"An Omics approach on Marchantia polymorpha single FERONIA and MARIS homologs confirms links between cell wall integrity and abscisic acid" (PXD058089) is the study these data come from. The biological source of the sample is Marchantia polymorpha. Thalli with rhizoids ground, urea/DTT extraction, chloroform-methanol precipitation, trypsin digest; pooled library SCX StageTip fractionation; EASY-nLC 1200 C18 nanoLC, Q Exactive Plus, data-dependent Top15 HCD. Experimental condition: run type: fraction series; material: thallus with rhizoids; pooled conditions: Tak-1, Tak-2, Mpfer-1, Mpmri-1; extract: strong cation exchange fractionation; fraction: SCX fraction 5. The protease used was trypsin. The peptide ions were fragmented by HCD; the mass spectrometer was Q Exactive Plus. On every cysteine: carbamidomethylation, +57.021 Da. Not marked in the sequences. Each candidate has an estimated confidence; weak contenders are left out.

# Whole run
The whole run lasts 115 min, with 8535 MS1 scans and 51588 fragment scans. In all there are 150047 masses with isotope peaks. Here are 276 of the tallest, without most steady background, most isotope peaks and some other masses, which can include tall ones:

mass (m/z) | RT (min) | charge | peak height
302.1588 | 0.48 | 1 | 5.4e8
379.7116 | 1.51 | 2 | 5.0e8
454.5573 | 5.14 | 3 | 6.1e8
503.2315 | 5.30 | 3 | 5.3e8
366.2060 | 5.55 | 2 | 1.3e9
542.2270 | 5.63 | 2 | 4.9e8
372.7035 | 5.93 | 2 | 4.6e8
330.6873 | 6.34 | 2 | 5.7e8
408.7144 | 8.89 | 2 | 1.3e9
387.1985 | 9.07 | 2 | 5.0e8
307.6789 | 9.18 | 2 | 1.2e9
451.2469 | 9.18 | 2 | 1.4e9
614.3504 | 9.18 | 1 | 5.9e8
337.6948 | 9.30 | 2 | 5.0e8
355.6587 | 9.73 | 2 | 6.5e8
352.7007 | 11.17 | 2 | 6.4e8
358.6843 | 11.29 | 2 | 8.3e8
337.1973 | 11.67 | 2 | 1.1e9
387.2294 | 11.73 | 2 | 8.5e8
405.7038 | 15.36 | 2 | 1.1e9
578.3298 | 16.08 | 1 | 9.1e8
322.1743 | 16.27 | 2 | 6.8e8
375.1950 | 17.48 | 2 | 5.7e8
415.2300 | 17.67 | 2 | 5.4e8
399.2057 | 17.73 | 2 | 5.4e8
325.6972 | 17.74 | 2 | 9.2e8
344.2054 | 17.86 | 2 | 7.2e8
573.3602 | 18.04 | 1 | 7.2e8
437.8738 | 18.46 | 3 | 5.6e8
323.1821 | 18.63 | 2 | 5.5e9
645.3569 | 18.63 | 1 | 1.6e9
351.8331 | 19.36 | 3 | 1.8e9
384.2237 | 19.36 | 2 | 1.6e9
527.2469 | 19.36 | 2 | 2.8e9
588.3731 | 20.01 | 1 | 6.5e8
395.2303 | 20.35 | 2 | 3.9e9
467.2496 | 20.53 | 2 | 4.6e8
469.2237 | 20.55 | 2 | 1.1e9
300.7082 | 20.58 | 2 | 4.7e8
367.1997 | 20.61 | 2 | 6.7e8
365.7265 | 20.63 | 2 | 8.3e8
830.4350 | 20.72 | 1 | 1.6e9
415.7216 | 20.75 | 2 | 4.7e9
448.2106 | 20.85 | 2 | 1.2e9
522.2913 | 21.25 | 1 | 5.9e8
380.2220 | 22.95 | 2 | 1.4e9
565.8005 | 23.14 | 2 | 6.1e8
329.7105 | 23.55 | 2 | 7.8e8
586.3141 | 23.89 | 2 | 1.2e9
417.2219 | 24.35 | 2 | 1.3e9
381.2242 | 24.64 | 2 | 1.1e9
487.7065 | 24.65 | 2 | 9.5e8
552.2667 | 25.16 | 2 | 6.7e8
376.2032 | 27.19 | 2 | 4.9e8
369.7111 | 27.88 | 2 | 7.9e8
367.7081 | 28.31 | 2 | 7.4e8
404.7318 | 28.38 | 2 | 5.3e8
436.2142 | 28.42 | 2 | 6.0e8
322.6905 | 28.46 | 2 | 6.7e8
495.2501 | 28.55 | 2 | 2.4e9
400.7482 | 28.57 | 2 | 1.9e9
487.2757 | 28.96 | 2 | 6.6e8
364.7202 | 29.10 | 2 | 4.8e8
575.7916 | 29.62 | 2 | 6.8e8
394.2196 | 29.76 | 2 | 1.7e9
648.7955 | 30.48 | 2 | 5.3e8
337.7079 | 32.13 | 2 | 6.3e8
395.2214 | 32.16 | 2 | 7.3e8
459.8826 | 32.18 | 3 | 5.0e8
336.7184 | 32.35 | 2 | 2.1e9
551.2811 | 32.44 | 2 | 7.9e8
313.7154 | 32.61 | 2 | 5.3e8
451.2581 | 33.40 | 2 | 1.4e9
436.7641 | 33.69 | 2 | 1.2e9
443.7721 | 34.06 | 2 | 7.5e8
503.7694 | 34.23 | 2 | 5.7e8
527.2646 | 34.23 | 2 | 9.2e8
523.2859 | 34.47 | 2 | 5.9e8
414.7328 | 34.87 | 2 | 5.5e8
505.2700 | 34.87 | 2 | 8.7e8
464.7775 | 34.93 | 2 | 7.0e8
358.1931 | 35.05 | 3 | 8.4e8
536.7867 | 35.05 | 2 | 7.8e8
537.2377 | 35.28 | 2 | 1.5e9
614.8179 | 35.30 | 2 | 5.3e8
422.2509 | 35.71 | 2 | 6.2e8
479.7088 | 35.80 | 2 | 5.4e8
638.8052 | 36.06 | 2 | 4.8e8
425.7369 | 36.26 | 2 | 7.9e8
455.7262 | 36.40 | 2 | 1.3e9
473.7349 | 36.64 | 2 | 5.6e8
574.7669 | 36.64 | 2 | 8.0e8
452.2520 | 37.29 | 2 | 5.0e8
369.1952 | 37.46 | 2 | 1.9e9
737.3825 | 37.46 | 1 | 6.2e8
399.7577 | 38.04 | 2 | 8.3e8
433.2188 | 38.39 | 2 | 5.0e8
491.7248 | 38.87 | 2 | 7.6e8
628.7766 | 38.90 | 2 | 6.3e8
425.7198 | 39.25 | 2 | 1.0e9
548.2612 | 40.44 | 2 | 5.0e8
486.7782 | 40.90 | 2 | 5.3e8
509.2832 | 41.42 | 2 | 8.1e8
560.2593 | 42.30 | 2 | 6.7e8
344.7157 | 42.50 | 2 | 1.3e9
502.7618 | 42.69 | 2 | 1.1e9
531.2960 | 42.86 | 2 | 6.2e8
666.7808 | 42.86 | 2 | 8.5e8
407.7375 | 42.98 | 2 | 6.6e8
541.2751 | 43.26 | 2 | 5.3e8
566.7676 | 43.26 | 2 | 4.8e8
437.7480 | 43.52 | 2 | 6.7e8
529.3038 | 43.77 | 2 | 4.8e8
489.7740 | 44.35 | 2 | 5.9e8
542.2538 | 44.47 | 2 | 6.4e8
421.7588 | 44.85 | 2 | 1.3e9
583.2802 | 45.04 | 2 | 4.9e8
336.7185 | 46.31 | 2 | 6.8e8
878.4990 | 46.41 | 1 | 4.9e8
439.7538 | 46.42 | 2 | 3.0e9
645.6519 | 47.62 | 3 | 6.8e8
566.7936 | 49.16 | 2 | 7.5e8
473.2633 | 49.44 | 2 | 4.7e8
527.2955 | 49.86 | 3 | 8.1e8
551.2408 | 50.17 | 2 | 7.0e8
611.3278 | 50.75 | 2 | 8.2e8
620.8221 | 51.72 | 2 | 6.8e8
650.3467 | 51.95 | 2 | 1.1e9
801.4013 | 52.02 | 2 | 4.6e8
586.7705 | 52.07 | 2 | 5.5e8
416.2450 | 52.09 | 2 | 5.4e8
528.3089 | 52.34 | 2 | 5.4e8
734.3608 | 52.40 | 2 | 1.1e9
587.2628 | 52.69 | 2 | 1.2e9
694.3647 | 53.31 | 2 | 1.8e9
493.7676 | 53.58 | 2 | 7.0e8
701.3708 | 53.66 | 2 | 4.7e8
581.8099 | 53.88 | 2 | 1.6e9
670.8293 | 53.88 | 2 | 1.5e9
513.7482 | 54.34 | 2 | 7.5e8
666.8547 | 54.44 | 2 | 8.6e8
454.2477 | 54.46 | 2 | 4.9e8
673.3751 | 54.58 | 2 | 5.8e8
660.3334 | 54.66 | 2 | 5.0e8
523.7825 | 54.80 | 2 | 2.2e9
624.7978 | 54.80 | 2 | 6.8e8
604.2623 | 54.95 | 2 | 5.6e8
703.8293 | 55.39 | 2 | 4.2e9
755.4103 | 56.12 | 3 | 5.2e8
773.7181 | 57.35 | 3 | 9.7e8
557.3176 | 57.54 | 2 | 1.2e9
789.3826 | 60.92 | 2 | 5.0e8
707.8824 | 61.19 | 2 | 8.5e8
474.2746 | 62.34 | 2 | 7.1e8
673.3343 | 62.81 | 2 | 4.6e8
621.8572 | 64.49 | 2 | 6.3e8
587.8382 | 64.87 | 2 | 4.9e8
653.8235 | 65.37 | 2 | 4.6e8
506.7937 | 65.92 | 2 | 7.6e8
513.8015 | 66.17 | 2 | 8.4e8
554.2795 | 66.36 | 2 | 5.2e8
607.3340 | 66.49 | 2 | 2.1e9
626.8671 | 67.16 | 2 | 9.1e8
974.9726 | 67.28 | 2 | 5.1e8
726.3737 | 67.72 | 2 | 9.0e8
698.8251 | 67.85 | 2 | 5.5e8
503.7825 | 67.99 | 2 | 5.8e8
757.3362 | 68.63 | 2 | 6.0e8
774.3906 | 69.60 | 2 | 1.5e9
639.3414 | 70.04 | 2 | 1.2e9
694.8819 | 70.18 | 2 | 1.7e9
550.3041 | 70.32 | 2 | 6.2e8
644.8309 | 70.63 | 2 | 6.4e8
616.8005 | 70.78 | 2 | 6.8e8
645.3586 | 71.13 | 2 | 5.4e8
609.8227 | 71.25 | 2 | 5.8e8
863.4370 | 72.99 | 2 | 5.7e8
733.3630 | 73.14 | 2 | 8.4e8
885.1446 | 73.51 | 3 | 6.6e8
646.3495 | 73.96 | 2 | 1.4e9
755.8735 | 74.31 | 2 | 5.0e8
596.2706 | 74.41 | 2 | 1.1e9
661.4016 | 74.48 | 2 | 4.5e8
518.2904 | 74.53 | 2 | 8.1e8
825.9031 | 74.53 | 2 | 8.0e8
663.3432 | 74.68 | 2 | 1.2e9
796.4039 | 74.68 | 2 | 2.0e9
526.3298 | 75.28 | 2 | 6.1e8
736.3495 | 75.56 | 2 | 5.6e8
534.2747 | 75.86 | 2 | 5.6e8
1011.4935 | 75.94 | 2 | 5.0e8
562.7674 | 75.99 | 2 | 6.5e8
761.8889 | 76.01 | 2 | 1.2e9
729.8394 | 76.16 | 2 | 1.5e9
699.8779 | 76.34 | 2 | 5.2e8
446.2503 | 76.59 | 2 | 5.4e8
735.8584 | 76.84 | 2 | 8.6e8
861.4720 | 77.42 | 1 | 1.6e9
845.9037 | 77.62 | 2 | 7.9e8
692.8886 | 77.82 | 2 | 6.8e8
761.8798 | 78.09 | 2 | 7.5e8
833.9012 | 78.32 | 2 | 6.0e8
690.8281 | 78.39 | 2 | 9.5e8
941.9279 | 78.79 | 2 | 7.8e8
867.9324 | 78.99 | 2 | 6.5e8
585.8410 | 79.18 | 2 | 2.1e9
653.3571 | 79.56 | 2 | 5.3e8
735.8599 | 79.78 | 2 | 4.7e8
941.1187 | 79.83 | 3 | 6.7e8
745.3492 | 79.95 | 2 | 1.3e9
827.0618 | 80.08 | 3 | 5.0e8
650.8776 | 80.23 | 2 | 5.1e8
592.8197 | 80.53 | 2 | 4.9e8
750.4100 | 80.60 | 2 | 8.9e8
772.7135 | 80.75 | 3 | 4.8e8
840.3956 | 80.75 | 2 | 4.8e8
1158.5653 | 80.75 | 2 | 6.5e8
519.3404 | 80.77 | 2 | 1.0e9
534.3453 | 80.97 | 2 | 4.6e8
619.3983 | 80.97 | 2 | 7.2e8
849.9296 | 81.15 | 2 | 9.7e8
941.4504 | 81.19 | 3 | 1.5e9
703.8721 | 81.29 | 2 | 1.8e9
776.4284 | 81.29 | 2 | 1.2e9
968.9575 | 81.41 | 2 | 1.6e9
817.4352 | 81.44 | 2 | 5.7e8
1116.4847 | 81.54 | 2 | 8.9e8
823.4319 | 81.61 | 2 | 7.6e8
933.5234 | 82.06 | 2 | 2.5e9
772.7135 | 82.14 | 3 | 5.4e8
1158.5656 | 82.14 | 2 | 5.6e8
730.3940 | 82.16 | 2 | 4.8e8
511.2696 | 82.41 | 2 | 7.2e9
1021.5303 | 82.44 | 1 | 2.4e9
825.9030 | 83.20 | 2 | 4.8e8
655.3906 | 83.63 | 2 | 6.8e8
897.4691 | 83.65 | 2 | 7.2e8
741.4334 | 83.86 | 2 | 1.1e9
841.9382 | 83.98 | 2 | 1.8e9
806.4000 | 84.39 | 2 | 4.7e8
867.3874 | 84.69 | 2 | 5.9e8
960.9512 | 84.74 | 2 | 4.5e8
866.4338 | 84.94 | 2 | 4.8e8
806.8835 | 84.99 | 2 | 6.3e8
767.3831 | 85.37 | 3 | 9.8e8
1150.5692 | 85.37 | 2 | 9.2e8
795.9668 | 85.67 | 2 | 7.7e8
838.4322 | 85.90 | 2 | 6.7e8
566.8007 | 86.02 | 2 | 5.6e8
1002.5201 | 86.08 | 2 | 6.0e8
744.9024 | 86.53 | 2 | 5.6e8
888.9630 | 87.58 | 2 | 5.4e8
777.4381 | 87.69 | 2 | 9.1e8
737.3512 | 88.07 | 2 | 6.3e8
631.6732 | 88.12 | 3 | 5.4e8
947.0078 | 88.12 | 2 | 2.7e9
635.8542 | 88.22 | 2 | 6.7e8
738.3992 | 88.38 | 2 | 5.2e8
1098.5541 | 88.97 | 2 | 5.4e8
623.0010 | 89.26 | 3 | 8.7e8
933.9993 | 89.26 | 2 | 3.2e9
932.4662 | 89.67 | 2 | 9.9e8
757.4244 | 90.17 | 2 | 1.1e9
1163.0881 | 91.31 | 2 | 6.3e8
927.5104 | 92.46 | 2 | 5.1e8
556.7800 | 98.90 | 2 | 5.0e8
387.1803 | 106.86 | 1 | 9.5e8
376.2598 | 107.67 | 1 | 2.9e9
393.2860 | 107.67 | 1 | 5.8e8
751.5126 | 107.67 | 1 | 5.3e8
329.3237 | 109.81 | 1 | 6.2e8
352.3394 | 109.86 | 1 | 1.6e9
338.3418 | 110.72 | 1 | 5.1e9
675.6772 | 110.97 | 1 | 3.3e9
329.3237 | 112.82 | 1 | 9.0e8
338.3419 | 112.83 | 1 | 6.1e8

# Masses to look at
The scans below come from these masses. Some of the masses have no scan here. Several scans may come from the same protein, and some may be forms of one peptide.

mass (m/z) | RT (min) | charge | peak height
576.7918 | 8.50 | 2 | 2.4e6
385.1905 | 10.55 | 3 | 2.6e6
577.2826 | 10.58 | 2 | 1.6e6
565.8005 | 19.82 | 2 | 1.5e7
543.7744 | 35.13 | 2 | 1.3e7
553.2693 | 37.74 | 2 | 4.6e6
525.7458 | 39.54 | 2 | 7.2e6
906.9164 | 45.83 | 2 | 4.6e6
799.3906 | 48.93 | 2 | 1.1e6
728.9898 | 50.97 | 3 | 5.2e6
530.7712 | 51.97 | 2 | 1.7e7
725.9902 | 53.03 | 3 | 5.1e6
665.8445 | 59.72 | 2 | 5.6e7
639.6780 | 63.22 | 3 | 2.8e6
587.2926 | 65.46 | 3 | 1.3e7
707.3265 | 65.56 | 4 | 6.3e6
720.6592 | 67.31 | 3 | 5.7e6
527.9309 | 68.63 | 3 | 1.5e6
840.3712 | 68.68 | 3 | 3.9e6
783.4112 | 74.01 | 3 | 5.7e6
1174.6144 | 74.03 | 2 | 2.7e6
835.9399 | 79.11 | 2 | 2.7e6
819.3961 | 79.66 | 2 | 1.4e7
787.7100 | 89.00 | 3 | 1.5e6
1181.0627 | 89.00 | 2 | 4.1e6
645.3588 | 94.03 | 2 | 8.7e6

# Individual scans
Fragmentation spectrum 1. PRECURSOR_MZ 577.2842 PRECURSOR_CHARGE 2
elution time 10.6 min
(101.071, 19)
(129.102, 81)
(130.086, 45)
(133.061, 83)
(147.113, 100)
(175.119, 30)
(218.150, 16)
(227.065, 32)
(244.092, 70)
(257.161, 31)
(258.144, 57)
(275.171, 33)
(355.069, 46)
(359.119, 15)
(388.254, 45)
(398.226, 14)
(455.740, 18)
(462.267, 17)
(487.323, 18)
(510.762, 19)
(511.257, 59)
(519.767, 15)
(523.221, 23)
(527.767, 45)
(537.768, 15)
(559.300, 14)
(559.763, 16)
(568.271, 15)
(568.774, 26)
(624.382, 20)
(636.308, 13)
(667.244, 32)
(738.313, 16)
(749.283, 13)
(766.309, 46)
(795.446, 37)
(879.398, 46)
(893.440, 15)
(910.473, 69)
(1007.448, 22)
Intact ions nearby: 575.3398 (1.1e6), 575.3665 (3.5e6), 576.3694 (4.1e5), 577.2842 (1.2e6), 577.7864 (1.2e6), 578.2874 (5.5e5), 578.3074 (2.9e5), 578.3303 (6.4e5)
Shortlist: {"DQN[Deamidated]GNHVIQK": "secure, 99%"}
From: PUM-HD domain-containing protein (Mp_7g16700, A0AAF6C0G2)
Ions assigned:
ion	m/z
y1	147.113
y2	275.171
y3	388.254
y4	487.323
y5	624.382
y7	795.446
y7(2+)	398.226
y8	910.473
y8(2+)	455.740
y9(2+)	519.767
b2	244.092
b3	359.119
b6	667.244
b7	766.309
b8	879.398
b9	1007.448
y1-H2O	129.102
y1-NH3	130.086
y2-H2O	257.161
y2-NH3	258.144
y8-NH3	893.440
y9-NH3(2+)	511.257
b2-NH3	227.065
b7-NH3	749.283
a7	738.313
precursor-NH3(2+)	568.774
immonium Q	101.071

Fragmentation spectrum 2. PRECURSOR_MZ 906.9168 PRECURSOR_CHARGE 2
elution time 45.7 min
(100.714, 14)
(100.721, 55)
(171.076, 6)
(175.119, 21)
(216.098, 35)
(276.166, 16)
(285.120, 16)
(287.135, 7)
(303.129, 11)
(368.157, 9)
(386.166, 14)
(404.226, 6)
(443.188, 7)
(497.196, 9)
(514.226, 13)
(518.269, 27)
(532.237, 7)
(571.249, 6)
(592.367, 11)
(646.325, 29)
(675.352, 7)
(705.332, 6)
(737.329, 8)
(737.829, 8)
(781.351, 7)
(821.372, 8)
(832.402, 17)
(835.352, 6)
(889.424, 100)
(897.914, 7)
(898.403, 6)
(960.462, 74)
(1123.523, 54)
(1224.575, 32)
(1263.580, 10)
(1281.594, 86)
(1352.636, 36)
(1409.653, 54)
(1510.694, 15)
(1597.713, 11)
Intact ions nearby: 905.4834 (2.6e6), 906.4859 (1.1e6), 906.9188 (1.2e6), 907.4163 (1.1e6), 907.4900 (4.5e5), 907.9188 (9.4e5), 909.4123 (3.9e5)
Shortlist: {"TNSTGAGTYAGWQNQTR": "secure, 99%"}
From: PUM-HD domain-containing protein (Mp_7g16700, A0AAF6C0G2)
Ions assigned:
ion	m/z
y1	175.119
y2	276.166
y3	404.226
y4	518.269
y5	646.325
y6	832.402
y7	889.424
y8	960.462
y9	1123.523
y10	1224.575
y11	1281.594
y12	1352.636
y13	1409.653
y13(2+)	705.332
y14	1510.694
y15	1597.713
b2	216.098
b3	303.129
b6	532.237
y11-H2O	1263.580
b3-H2O	285.120
b4-H2O	386.166
b5-H2O	443.188
b6-H2O	514.226
b7-H2O	571.249
b9-H2O	835.352
precursor-H2O(2+)	897.914
precursor-NH3(2+)	898.403
int TGAG	287.135

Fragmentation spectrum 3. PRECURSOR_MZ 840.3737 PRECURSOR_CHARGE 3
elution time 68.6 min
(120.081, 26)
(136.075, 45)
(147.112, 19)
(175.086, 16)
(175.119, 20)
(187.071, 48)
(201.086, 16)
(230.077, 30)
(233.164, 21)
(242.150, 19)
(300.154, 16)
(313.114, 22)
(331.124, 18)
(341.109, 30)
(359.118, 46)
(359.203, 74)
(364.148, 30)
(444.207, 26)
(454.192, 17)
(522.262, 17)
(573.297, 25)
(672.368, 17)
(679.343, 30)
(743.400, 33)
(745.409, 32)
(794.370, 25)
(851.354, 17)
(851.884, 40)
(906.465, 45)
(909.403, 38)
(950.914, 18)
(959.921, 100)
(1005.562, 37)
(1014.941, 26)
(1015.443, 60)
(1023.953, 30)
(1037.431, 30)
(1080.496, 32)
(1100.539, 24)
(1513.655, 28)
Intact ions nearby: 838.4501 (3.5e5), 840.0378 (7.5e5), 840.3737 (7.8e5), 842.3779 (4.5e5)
Shortlist: unknown

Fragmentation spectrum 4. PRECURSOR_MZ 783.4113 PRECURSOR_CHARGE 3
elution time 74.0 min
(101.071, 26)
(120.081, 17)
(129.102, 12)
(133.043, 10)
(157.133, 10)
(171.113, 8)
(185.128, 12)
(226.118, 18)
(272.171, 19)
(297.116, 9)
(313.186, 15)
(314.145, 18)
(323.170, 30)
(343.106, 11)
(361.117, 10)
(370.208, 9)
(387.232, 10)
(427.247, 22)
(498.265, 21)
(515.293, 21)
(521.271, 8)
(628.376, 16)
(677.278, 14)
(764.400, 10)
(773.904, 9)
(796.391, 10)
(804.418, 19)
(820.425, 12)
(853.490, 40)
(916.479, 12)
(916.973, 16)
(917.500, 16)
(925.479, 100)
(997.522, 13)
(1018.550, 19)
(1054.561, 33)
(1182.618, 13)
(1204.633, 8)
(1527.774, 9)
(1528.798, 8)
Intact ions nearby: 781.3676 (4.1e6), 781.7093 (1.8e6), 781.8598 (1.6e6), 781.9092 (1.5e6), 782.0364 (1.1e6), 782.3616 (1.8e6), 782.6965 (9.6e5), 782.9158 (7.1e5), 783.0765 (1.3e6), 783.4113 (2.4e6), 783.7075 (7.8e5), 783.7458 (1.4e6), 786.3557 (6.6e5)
Shortlist: {"ALQGQPPQPTFQGGSPQIGSVPR via the M+1 peak": "secure, 99%"}
From: Tify domain-containing protein (AXG93_2675s1360, A0A176VQY3)
Ions assigned:
ion	m/z
y2	272.171
y5	515.293
y6	628.376
y8	853.490
y8(2+)	427.247
y11	1054.561
y12	1182.618
y15	1527.774
y15(2+)	764.400
y18(2+)	925.479
b2	185.128
b3	313.186
b4	370.208
b5	498.265
b8	820.425
y18-H2O(2+)	916.479
y18-NH3(2+)	916.973
a2	157.133
int IG	171.113
int QP	226.118
int QGQ	314.145
int QPP	323.170
int PPQPT	521.271
immonium Q	101.071
immonium F	120.081

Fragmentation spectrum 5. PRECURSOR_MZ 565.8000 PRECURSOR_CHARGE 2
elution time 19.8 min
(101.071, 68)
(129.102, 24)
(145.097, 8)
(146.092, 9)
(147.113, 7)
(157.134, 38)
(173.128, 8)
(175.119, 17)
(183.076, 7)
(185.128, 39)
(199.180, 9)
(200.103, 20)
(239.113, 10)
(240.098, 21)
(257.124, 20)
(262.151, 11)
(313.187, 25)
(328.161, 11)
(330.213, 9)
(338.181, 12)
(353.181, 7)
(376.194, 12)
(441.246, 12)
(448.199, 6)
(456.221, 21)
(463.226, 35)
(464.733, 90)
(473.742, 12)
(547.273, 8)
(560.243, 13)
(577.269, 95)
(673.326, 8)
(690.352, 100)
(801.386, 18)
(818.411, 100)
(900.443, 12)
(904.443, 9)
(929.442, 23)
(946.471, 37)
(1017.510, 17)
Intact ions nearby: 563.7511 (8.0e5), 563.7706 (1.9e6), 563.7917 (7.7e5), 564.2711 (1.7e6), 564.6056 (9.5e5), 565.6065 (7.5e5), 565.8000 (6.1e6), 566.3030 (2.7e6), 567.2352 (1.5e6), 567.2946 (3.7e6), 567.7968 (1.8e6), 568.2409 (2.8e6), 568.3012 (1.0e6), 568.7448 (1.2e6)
Shortlist: {"LAQQLNSNSR": "secure, 99%"}
From: PUM-HD domain-containing protein (Mp_7g16700, A0AAF6C0G2)
Ions assigned:
ion	m/z
y1	175.119
y2	262.151
y3	376.194
y4	463.226
y5	577.269
y6	690.352
y7	818.411
y8	946.471
y8(2+)	473.742
y9	1017.510
b2	185.128
b3	313.187
b4	441.246
y5-NH3	560.243
y6-NH3	673.326
y7-NH3	801.386
y8-NH3	929.442
y8-H2O(2+)	464.733
a2	157.134
int AQ	200.103
int QQ	257.124
int AQQ	328.161
immonium Q	101.071

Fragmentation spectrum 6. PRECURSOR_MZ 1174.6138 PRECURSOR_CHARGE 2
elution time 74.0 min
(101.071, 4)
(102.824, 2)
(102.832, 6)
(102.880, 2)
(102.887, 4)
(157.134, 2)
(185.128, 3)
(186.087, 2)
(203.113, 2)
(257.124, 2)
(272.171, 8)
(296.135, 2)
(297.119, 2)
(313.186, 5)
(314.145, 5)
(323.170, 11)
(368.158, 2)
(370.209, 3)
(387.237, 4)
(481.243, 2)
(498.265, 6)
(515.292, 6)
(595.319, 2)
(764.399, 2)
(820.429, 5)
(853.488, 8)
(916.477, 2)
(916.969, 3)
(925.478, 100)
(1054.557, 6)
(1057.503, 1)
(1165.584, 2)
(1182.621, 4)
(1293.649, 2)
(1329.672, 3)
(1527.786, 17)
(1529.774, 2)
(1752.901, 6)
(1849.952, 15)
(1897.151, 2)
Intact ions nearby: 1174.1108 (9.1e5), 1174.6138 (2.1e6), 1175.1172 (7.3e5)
Shortlist: {"ALQGQPPQPTFQGGSPQIGSVPR via the M+1 peak": "secure, 99%"}
From: Tify domain-containing protein (AXG93_2675s1360, A0A176VQY3)
Ions assigned:
ion	m/z
y2	272.171
y5	515.292
y8	853.488
y11	1054.557
y12	1182.621
y15	1527.786
y15(2+)	764.399
y17	1752.901
y18	1849.952
y18(2+)	925.478
b2	185.128
b3	313.186
b4	370.209
b5	498.265
b6	595.319
b8	820.429
b12	1293.649
y18-H2O(2+)	916.477
y18-NH3(2+)	916.969
b5-NH3	481.243
a2	157.134
int QG	186.087
int QGQ	314.145
int QPP	323.170
immonium Q	101.071

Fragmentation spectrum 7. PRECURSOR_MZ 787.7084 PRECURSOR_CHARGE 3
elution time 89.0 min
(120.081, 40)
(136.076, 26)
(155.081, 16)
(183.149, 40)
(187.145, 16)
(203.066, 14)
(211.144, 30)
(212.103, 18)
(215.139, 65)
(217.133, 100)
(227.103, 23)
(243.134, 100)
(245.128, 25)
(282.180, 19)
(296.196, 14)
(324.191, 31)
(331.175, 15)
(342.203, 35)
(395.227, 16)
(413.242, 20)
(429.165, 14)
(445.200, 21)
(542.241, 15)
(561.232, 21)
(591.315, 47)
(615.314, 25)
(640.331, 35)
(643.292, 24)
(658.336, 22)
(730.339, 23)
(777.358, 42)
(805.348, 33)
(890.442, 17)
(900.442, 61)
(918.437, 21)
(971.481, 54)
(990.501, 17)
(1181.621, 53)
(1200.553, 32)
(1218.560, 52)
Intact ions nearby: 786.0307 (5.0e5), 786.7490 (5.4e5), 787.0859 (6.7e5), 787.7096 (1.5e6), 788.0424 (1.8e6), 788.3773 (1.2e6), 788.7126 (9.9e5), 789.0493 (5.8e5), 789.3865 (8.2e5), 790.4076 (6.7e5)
Shortlist: {"SDPELTSDYTAPLAGIDGTYFK": "probable, 90%"}
From: Cupin type-1 domain-containing protein (AXG93_1953s1400, A0A176VQJ5)
Ions assigned:
ion	m/z
y5	615.314
y8	900.442
y9	971.481
y11	1181.621
y11(2+)	591.315
b2	203.066
b4	429.165
b5	542.241
b6	643.292
int APL	282.180
immonium F	120.081
immonium Y	136.076

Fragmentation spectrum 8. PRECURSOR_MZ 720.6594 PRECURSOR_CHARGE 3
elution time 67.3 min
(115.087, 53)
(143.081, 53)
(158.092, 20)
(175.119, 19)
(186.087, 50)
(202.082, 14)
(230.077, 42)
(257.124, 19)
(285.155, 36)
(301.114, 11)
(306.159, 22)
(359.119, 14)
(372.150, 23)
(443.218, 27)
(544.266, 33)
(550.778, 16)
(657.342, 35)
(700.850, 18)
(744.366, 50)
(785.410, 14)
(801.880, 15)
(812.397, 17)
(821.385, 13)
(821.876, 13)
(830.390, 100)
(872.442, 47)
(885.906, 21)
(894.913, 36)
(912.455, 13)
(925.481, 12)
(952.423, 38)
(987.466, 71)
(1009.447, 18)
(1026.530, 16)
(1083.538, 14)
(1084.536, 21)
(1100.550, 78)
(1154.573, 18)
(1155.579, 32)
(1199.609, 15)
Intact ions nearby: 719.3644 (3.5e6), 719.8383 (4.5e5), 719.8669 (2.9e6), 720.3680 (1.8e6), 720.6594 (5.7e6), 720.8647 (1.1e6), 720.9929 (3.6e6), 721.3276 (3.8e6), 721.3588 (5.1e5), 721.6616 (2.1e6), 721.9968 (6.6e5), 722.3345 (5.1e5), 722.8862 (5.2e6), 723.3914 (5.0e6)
Shortlist: {"AANDEGDSSNVLDSQLTHMR": "secure, 99%"}
From: PUM-HD domain-containing protein (Mp_7g16700, A0AAF6C0G2)
Ions assigned:
ion	m/z
y1	175.119
y2	306.159
y3	443.218
y4	544.266
y6	785.410
y7	872.442
y8	987.466
y9	1100.550
y9(2+)	550.778
y10	1199.609
y12(2+)	700.850
y13(2+)	744.366
y14(2+)	801.880
y15(2+)	830.390
y16(2+)	894.913
y17(2+)	952.423
y18(2+)	1009.447
b2	143.081
b3	257.124
b4	372.150
y1-NH3	158.092
y15-H2O(2+)	821.385
y15-NH3(2+)	821.876
y16-H2O(2+)	885.906
a2	115.087
int AN	186.087
int SN	202.082
int ND	230.077
int AND	301.114
int NDE	359.119

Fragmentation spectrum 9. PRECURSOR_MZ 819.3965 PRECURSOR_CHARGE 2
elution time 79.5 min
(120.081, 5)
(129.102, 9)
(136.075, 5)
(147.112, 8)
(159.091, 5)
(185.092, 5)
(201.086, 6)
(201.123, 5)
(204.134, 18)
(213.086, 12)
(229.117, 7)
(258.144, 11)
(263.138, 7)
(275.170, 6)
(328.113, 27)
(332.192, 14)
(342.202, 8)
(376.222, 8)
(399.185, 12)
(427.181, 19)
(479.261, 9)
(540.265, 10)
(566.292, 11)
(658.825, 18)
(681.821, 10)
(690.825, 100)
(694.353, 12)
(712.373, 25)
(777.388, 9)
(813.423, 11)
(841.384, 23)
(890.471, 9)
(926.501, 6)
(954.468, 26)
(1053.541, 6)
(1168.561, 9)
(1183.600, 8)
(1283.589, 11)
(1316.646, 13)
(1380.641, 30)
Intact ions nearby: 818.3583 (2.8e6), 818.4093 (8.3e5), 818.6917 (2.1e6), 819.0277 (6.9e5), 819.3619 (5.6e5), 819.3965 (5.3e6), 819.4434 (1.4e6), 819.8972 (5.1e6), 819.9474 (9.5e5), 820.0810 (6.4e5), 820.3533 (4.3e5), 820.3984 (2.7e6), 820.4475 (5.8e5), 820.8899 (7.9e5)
Shortlist: {"SGIPDDVLM[Oxidation]QSFGAGK": "secure, 99%"}
From: Cupin type-1 domain-containing protein (AXG93_1953s1400, A0A176VQJ5)
Ions assigned:
ion	m/z
y1	147.112
y2	204.134
y3	275.170
y4	332.192
y5	479.261
y6	566.292
y7	694.353
y8	841.384
y9	954.468
y10	1053.541
y11	1168.561
y12	1283.589
y13	1380.641
y13(2+)	690.825
b3	258.144
y1-H2O	129.102
y8-CH4SO	777.388
y9-CH4SO	890.471
y13-CH4SO	1316.646
y13-CH4SO(2+)	658.825
y13-H2O(2+)	681.821
int PD-CO	185.092
int PD	213.086
int PDD	328.113
int PDDV	427.181
int PDDVL	540.265
immonium F	120.081
Probably mixed in: DIILGAEITPPSQQR/2 at m/z 819.45, with b2 229.117, b3 342.202, y6 712.373, y7 813.423, y8 926.501, y11 1183.600

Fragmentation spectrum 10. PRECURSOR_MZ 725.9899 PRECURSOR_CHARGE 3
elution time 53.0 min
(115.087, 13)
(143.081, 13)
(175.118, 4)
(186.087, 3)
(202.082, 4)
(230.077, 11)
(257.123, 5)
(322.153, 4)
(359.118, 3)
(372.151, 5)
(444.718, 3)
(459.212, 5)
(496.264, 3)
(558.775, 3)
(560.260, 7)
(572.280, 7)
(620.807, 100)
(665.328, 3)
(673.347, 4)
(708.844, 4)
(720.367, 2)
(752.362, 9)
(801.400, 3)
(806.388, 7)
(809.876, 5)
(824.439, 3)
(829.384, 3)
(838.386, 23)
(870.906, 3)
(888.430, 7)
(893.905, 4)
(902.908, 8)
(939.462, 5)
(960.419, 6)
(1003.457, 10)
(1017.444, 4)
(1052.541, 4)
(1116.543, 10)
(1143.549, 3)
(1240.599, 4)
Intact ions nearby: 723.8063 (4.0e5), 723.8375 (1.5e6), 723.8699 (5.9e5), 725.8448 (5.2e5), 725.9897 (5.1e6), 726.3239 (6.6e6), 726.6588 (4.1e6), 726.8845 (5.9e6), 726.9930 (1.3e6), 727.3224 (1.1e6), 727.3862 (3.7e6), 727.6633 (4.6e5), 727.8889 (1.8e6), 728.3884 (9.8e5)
Against scan 8, the neutral mass is about 15.99 Da heavier. Shared peaks include scan 8's b2, b3, b4 and y1. Moved by the same mass: that scan's y2 to 322.153, y3 to 459.212, y4 to 560.260, y6 to 801.400, y7 to 888.430.
Shortlist: {"AANDEGDSSNVLDSQLTHM[Oxidation]R": "secure, 99%"}
From: PUM-HD domain-containing protein (Mp_7g16700, A0AAF6C0G2)
Ions assigned:
ion	m/z
y1	175.118
y2	322.153
y3	459.212
y4	560.260
y5	673.347
y6	801.400
y7	888.430
y7(2+)	444.718
y8	1003.457
y9	1116.543
y9(2+)	558.775
y11(2+)	665.328
y12(2+)	708.844
y13(2+)	752.362
y14(2+)	809.876
y15(2+)	838.386
y16(2+)	902.908
y17(2+)	960.419
y18(2+)	1017.444
b2	143.081
b3	257.123
b4	372.151
y4-CH4SO	496.264
y7-CH4SO	824.439
y8-CH4SO	939.462
y9-CH4SO	1052.541
y13-CH4SO(2+)	720.367
y15-CH4SO(2+)	806.388
y15-H2O(2+)	829.384
y16-CH4SO(2+)	870.906
y16-H2O(2+)	893.905
a2	115.087
int AN	186.087
int SN	202.082
int ND	230.077
int NDE	359.118

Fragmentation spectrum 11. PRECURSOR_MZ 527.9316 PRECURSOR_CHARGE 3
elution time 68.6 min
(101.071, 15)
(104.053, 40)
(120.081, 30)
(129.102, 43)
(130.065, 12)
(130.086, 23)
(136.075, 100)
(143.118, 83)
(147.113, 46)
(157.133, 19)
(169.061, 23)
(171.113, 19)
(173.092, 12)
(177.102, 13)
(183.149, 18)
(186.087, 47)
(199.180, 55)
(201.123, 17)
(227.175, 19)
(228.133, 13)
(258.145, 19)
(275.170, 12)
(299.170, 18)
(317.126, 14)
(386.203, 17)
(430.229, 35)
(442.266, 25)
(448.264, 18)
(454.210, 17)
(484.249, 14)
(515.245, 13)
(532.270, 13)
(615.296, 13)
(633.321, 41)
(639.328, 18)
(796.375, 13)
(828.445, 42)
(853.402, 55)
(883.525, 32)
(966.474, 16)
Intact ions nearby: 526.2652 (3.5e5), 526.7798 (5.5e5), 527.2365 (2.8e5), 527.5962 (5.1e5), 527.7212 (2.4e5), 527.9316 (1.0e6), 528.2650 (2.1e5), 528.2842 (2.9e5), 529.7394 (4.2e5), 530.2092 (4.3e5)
Shortlist: {"GQLNAMLGYTQEQK via the M+1 peak": "secure, 99%"}
From: PUM-HD domain-containing protein (Mp_7g16700, A0AAF6C0G2)
Ions assigned:
ion	m/z
y1	147.113
y2	275.170
y4	532.270
y5	633.321
y6	796.375
y7	853.402
y8	966.474
b2	186.087
b3	299.170
b5	484.249
b6	615.296
y1-H2O	129.102
y1-NH3	130.086
y2-NH3	258.145
y3-H2O	386.203
y4-NH3	515.245
b2-NH3	169.061
int LG-CO	143.118
int LG	171.113
int LN	228.133
int NAM	317.126
immonium Q	101.071
immonium M	104.053
immonium Y	136.075

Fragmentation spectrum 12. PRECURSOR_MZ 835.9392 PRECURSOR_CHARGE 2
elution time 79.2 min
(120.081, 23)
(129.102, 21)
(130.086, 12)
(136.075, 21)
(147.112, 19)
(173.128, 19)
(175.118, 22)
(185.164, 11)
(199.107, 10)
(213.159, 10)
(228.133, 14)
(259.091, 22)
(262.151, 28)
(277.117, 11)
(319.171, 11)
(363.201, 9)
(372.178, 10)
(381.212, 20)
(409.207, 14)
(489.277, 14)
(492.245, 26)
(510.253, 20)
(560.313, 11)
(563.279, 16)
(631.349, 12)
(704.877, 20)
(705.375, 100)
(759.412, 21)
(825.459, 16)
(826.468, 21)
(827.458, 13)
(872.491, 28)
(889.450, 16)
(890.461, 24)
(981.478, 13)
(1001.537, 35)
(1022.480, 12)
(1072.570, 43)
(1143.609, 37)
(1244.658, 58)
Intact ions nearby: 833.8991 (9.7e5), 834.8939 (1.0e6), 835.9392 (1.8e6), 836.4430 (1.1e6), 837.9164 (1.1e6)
Shortlist: {"EPSITAAELQAAGLGSR": "secure, 99%"}
From: PUM-HD domain-containing protein (Mp_7g16700, A0AAF6C0G2)
Ions assigned:
ion	m/z
y1	175.118
y2	262.151
y3	319.171
y5	489.277
y6	560.313
y7	631.349
y8	759.412
y9	872.491
y10	1001.537
y11	1072.570
y12	1143.609
y13	1244.658
b4-H2O	409.207
b5-H2O	510.253
a2	199.107
int GLG	228.133

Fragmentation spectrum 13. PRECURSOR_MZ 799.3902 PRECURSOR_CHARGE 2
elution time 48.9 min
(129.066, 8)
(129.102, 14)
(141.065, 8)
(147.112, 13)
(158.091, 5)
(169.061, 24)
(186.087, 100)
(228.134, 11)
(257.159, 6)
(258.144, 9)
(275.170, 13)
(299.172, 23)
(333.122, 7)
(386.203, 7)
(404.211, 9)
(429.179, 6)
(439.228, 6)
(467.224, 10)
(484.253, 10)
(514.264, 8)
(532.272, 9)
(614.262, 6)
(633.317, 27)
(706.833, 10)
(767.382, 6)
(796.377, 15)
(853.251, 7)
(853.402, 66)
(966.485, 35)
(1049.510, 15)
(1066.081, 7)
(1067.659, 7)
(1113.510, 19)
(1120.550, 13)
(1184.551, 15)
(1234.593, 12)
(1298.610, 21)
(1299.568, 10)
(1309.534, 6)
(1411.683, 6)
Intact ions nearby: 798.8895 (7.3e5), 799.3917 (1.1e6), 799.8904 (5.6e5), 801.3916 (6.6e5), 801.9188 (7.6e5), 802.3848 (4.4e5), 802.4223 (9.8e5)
Shortlist: {"GQLNAM[Oxidation]LGYTQEQK via the M+1 peak": "secure, 99%"}
From: PUM-HD domain-containing protein (Mp_7g16700, A0AAF6C0G2)
Ions assigned:
ion	m/z
y1	147.112
y2	275.170
y3	404.211
y4	532.272
y5	633.317
y6	796.377
y7	853.402
y8	966.485
y9	1113.510
y10	1184.551
y11	1298.610
y12	1411.683
b2	186.087
b3	299.172
b5	484.253
y1-H2O	129.102
y2-H2O	257.159
y2-NH3	258.144
y3-H2O	386.203
y4-H2O	514.264
y11-CH4SO	1234.593
b2-NH3	169.061
b5-NH3	467.224
b6-NH3	614.262
a2	158.091
int LN	228.134
int NAM[Oxidation]	333.122

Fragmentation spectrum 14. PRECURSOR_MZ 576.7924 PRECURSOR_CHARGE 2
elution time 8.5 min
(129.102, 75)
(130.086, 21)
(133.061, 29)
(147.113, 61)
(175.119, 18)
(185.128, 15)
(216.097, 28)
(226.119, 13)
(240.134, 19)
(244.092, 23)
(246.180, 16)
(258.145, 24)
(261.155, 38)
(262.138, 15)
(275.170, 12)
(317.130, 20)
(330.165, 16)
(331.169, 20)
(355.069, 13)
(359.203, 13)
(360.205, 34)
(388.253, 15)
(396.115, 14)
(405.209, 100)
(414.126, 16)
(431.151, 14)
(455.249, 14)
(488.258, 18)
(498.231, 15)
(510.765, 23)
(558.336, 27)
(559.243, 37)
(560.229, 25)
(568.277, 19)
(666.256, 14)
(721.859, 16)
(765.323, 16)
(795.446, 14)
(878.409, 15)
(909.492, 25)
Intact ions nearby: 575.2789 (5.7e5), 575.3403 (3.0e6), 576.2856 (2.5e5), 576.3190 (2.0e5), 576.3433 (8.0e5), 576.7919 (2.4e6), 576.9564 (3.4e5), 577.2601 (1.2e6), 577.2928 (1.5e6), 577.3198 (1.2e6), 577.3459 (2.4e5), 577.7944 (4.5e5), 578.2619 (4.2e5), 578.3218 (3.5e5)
Relative to scan 1, the neutral mass is about 0.98 Da lighter. Shared peaks include that scan's b2, y1, y2, y3 and y7. Shifted by that mass, divided by the ion's charge: scan 1's b6 to 666.256, b7 to 765.323, b8 to 878.409, y8 to 909.492, y8(2+) to 455.249.
Shortlist: {"DQNGNHVIQK": "secure, 99%"}
From: PUM-HD domain-containing protein (Mp_7g16700, A0AAF6C0G2)
Ions assigned:
ion	m/z
y1	147.113
y2	275.170
y3	388.253
y7	795.446
y8	909.492
y8(2+)	455.249
b2	244.092
b6	666.256
b7	765.323
b8	878.409
y1-H2O	129.102
y1-NH3	130.086
y2-NH3	258.145
y9-NH3(2+)	510.765
a2	216.097
precursor-NH3(2+)	568.277

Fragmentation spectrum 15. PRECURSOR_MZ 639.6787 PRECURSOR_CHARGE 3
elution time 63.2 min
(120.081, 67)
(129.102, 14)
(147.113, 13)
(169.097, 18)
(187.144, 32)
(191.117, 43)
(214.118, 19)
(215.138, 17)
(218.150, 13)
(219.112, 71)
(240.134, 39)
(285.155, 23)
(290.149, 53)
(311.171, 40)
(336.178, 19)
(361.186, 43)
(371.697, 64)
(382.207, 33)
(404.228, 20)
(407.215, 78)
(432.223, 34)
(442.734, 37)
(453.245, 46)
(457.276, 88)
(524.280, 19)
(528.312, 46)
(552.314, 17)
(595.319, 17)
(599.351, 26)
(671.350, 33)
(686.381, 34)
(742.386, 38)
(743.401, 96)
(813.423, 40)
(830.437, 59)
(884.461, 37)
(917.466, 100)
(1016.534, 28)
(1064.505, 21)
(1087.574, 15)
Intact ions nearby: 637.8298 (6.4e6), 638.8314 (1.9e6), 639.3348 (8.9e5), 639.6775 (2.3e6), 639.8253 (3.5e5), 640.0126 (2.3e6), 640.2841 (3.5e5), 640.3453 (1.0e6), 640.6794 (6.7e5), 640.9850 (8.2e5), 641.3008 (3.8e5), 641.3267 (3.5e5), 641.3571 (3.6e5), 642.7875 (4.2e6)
Shortlist: none found

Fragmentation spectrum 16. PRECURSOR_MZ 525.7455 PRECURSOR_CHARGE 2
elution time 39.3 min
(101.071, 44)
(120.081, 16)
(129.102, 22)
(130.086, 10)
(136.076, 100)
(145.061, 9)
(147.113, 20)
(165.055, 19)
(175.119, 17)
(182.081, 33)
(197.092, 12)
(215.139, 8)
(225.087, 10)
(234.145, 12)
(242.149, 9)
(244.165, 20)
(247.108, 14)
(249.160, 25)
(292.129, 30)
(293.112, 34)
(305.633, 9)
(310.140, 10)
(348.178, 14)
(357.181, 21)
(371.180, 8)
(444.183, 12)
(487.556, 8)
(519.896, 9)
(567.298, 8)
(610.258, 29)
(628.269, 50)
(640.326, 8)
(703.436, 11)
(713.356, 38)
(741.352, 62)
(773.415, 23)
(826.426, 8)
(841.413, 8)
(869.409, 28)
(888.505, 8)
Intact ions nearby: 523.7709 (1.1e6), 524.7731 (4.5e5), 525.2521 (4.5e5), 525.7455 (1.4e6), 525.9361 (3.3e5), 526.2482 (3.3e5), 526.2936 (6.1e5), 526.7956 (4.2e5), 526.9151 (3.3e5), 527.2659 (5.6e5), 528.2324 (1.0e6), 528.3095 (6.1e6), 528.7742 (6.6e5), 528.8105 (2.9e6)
Shortlist: {"GDRDPSLQY": "favoured, 80%", "none of these": "outside chance, 20%"}
From: shikimate kinase (AXG93_4139s1080, A0A176VS43), if the peptide is right
Ions assigned:
ion	m/z
y1	182.081
y2	310.140
b4	444.183
b6	628.269
b7	741.352
b7(2+)	371.180
b8	869.409
y2-H2O	292.129
y2-NH3	293.112
b6-H2O	610.258
b6-H2O(2+)	305.633
a2	145.061
a7	713.356
a8	841.413
int LQ	242.149
immonium Q	101.071
immonium Y	136.076

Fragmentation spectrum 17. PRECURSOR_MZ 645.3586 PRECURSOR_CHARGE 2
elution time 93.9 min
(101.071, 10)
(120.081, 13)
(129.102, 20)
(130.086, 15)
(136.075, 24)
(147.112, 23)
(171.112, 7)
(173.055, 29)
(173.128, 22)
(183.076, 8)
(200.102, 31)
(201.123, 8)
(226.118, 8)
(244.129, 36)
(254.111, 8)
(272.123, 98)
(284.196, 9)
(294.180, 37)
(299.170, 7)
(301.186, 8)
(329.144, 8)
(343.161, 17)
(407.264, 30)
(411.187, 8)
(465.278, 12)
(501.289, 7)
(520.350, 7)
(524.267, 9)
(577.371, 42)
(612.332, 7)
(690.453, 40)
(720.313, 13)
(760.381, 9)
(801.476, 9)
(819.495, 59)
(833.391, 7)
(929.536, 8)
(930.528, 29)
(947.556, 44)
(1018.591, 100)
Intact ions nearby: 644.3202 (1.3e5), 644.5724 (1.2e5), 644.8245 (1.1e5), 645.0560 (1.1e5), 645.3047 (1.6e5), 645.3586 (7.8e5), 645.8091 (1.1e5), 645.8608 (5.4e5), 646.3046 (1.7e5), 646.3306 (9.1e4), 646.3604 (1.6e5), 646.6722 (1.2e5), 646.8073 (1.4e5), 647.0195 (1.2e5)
Shortlist: {"DGVAQELGLLFK": "secure, 99%"}
From: PUM-HD domain-containing protein (Mp_7g16700, A0AAF6C0G2)
Ions assigned:
ion	m/z
y1	147.112
y2	294.180
y3	407.264
y4	520.350
y5	577.371
y6	690.453
y7	819.495
y8	947.556
y9	1018.591
b2	173.055
b3	272.123
b4	343.161
y1-H2O	129.102
y1-NH3	130.086
y8-H2O	929.536
y8-NH3	930.528
y8-H2O(2+)	465.278
y9-NH3(2+)	501.289
b3-H2O	254.111
a3	244.129
int VA	171.112
int AQ	200.102
int LGL	284.196
int VAQ	299.170
int AQE	329.144
immonium Q	101.071
immonium F	120.081

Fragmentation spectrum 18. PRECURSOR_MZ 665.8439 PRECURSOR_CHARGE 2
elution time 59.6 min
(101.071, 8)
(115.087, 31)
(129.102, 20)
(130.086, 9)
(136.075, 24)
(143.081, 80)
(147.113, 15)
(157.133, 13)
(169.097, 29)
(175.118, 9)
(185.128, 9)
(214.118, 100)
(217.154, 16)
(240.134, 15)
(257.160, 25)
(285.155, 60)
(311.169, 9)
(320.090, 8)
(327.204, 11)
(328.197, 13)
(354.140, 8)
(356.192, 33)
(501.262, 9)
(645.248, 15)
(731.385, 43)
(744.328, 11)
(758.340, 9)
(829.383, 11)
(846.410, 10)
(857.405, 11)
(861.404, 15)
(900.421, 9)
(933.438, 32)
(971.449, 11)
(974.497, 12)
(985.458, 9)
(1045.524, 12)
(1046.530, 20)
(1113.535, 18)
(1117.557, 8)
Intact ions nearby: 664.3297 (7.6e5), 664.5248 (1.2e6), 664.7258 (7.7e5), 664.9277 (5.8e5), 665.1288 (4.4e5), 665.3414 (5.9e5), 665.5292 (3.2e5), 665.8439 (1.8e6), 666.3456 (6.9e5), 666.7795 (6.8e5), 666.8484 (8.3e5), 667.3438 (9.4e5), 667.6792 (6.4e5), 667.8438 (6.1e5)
Shortlist: {"AAAALSDPTQVMR": "secure, 99%"}
From: PUM-HD domain-containing protein (Mp_7g16700, A0AAF6C0G2)
Ions assigned:
ion	m/z
y1	175.118
y6	731.385
y7	846.410
y8	933.438
y9	1046.530
y10	1117.557
b2	143.081
b3	214.118
b4	285.155
y7-NH3	829.383
a2	115.087
a4	257.160
int AL-CO	157.133
int AL	185.128
int AAAL	327.204
immonium Q	101.071

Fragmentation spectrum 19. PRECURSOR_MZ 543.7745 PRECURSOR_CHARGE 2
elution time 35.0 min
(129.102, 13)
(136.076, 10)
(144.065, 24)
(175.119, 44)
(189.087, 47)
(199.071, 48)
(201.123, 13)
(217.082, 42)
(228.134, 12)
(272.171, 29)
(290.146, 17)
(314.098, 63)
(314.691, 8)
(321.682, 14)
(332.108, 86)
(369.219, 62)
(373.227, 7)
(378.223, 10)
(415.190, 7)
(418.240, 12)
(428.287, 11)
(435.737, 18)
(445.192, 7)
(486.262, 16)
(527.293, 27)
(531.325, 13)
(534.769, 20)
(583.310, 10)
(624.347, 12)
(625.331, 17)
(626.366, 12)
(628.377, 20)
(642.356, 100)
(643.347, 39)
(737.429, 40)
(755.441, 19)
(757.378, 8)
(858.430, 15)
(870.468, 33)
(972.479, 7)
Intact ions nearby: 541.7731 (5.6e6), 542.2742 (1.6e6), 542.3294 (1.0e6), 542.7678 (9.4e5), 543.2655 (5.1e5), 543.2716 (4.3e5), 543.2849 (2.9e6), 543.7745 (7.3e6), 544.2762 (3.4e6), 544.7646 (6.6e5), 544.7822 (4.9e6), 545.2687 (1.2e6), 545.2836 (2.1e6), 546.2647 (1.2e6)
Shortlist: {"DLSEQIEPR": "favoured, 70%", "none of these": "outside chance, 30%"}
From: Cilia- and flagella-associated protein 57 (Mp_5g13550, A0AAF6BHZ8), if the peptide is right
Ions assigned:
ion	m/z
y1	175.119
y2	272.171
y5	642.356
y5(2+)	321.682
y7	858.430
y8(2+)	486.262
b4	445.192
y5-H2O	624.347
y5-NH3	625.331
a2	201.123
precursor-H2O(2+)	534.769

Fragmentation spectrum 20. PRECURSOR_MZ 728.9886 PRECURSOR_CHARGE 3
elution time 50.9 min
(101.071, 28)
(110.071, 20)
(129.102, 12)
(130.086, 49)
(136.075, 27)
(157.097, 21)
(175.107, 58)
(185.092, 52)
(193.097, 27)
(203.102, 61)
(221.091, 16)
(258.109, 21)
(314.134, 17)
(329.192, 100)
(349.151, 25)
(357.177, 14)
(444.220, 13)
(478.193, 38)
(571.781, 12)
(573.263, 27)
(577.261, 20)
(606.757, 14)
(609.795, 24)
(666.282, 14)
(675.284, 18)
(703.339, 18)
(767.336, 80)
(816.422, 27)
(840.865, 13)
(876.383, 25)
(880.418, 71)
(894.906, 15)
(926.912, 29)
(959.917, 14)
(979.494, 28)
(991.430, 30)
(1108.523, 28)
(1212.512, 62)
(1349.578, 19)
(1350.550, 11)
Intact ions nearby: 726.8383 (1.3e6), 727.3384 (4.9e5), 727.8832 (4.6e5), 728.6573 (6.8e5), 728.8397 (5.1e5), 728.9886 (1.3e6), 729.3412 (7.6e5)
Shortlist: unknown

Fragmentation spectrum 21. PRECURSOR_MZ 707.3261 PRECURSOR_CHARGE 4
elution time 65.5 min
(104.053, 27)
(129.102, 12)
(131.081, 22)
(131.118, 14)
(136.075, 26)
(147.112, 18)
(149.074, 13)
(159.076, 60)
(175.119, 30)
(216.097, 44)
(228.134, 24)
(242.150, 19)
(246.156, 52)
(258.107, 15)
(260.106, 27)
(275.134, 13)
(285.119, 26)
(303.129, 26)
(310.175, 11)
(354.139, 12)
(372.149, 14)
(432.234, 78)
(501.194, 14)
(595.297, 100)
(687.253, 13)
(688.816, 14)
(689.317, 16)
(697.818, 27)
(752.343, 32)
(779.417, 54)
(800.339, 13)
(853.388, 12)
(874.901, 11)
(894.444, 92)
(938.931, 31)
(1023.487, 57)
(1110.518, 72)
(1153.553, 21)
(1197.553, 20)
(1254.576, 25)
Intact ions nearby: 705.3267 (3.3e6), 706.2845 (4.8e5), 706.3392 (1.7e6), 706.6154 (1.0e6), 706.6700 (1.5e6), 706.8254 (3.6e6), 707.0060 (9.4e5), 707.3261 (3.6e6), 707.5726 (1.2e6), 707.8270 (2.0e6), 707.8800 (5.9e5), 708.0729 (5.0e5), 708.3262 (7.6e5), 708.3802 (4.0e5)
Shortlist: {"QSSSEWLERGDAMMGHSSMGMGARPK via the M+3 peak": "uncertain, 60%", "none of these": "uncertain, 40%"}
From: PUM-HD domain-containing protein (Mp_7g16700, A0AAF6C0G2), if the peptide is right
Ions assigned:
ion	m/z
y1	147.112
y18(2+)	938.931
b2	216.097
b3	303.129
y1-H2O	129.102
y12-H2O	1197.553
b3-H2O	285.119
b4-H2O	372.149
b5-H2O	501.194
a3	275.134
immonium M	104.053

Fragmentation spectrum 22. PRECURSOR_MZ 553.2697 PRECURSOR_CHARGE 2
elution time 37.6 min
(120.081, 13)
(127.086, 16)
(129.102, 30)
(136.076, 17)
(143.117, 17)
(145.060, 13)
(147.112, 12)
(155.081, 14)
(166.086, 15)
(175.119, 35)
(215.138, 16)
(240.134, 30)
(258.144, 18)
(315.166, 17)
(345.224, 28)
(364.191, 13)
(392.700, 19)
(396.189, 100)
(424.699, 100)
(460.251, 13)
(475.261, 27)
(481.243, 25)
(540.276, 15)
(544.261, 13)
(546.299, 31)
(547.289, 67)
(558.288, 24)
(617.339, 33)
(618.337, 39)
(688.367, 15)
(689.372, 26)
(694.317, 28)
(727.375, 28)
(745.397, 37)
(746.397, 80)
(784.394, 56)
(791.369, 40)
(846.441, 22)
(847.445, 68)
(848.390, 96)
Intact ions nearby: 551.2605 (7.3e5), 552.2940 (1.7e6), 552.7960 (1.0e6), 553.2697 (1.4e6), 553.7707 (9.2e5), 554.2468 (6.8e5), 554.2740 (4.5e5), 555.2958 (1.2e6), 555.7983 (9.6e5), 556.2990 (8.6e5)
Shortlist: {"SGIGPM[Oxidation]SDGLR": "secure, 99%"}
From: PUM-HD domain-containing protein (Mp_7g16700, A0AAF6C0G2)
Ions assigned:
ion	m/z
y1	175.119
y3	345.224
y4	460.251
y6	694.317
y7	791.369
y7(2+)	396.189
y8	848.390
y8(2+)	424.699
y9(2+)	481.243
b2	145.060
b3	258.144
b4	315.166
y7-CH4SO	727.375
y7-CH4SO(2+)	364.191
y8-CH4SO	784.394
y8-CH4SO(2+)	392.700
b3-H2O	240.134
precursor-H2O(2+)	544.261
int GP-CO	127.086
int GP	155.081
Probably mixed in: GSITGAAAAATGR/2 at m/z 552.29, with y5 475.261, y6 546.299, b7 558.288, y7 617.339, y8 688.367, y9 745.397, y10 846.441

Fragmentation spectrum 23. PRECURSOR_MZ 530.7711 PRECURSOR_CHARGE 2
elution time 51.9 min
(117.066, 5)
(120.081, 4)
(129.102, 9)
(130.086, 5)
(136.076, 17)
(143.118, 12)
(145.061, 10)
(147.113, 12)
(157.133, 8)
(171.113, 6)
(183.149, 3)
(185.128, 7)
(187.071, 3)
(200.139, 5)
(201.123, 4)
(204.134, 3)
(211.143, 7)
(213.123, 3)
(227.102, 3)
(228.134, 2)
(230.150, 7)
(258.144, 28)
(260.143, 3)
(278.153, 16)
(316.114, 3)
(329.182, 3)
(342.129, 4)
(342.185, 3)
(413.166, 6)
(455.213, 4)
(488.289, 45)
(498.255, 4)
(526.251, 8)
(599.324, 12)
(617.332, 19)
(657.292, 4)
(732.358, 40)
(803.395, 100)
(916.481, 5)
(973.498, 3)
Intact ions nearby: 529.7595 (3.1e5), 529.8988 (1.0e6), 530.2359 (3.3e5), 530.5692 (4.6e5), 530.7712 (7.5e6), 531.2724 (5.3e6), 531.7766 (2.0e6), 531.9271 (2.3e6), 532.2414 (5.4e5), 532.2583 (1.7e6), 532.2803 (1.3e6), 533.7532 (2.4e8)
Shortlist: {"SGIADEPLMK": "secure, 99%"}
From: Cupin type-1 domain-containing protein (AXG93_1953s1400, A0A176VQJ5)
Ions assigned:
ion	m/z
y1	147.113
y2	278.153
y4	488.289
y5	617.332
y6	732.358
y7	803.395
y8	916.481
y9	973.498
b2	145.061
b3	258.144
b4	329.182
y1-H2O	129.102
y1-NH3	130.086
y2-H2O	260.143
y5-H2O	599.324
a2	117.066
a3	230.150
int GI-CO	143.118
int IA-CO	157.133
int GI	171.113
int PL-CO	183.149
int IA	185.128
int AD	187.071
int PL	211.143
int EP	227.102
int ADE	316.114
int DEP	342.129
int PLM	342.185
int ADEP	413.166
int DEPL	455.213

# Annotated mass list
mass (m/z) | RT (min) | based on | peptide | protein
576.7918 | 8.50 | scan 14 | DQNGNHVIQK | PUM-HD domain-containing protein (A0AAF6C0G2)
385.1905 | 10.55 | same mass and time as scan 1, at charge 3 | DQN[Deamidated]GNHVIQK | PUM-HD domain-containing protein (A0AAF6C0G2)
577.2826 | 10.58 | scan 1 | DQN[Deamidated]GNHVIQK | PUM-HD domain-containing protein (A0AAF6C0G2)
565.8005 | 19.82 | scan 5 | LAQQLNSNSR | PUM-HD domain-containing protein (A0AAF6C0G2)
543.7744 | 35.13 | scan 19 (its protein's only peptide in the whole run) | DLSEQIEPR (uncertain) | Cilia- and flagella-associated protein 57 (A0AAF6BHZ8), if the peptide is right (rests on one peptide)
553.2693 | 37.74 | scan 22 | SGIGPM[Oxidation]SDGLR | PUM-HD domain-containing protein (A0AAF6C0G2)
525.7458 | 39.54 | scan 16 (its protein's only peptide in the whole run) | GDRDPSLQY (uncertain) | shikimate kinase (A0A176VS43), if the peptide is right (rests on one peptide)
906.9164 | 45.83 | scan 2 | TNSTGAGTYAGWQNQTR | PUM-HD domain-containing protein (A0AAF6C0G2)
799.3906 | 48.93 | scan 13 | GQLNAM[Oxidation]LGYTQEQK via the M+1 peak | PUM-HD domain-containing protein (A0AAF6C0G2)
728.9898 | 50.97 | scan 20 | unknown | -
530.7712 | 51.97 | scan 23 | SGIADEPLMK | Cupin type-1 domain-containing protein (A0A176VQJ5)
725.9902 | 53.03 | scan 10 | AANDEGDSSNVLDSQLTHM[Oxidation]R | PUM-HD domain-containing protein (A0AAF6C0G2)
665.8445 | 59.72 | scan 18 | AAAALSDPTQVMR | PUM-HD domain-containing protein (A0AAF6C0G2)
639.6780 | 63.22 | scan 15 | unknown | -
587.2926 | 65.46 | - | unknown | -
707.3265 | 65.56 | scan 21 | QSSSEWLERGDAMMGHSSMGMGARPK via the M+3 peak (uncertain) | PUM-HD domain-containing protein (A0AAF6C0G2), if the peptide is right
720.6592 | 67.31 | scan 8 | AANDEGDSSNVLDSQLTHMR | PUM-HD domain-containing protein (A0AAF6C0G2)
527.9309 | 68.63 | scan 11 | GQLNAMLGYTQEQK via the M+1 peak | PUM-HD domain-containing protein (A0AAF6C0G2)
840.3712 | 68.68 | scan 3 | unknown | -
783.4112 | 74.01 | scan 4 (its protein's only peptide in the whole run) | ALQGQPPQPTFQGGSPQIGSVPR via the M+1 peak | Tify domain-containing protein (A0A176VQY3) (rests on one peptide)
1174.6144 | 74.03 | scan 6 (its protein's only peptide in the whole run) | ALQGQPPQPTFQGGSPQIGSVPR via the M+1 peak | Tify domain-containing protein (A0A176VQY3) (rests on one peptide)
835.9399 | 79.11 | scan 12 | EPSITAAELQAAGLGSR | PUM-HD domain-containing protein (A0AAF6C0G2)
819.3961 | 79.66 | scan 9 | SGIPDDVLM[Oxidation]QSFGAGK | Cupin type-1 domain-containing protein (A0A176VQJ5)
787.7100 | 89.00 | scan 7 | SDPELTSDYTAPLAGIDGTYFK | Cupin type-1 domain-containing protein (A0A176VQJ5)
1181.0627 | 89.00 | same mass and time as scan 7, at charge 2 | SDPELTSDYTAPLAGIDGTYFK | Cupin type-1 domain-containing protein (A0A176VQJ5)
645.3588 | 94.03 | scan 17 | DGVAQELGLLFK | PUM-HD domain-containing protein (A0AAF6C0G2)

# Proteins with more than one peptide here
- Scans 1, 2, 5, 8, 10, 11, 12, 13, 14, 17, 18 and 22: 9 peptides of PUM-HD domain-containing protein (Mp_7g16700, A0AAF6C0G2). These scans cover residues 17-27, 41-52, 155-164, 269-305, 627-639, 655-668, 743-759 and 906-915 of its 1127 residues. Scan 21 may belong here too.
- Scans 7, 9 and 23: 3 peptides of Cupin type-1 domain-containing protein (AXG93_1953s1400, A0A176VQJ5). These scans cover residues 170-179, 210-231 and 359-374 of its 386 residues.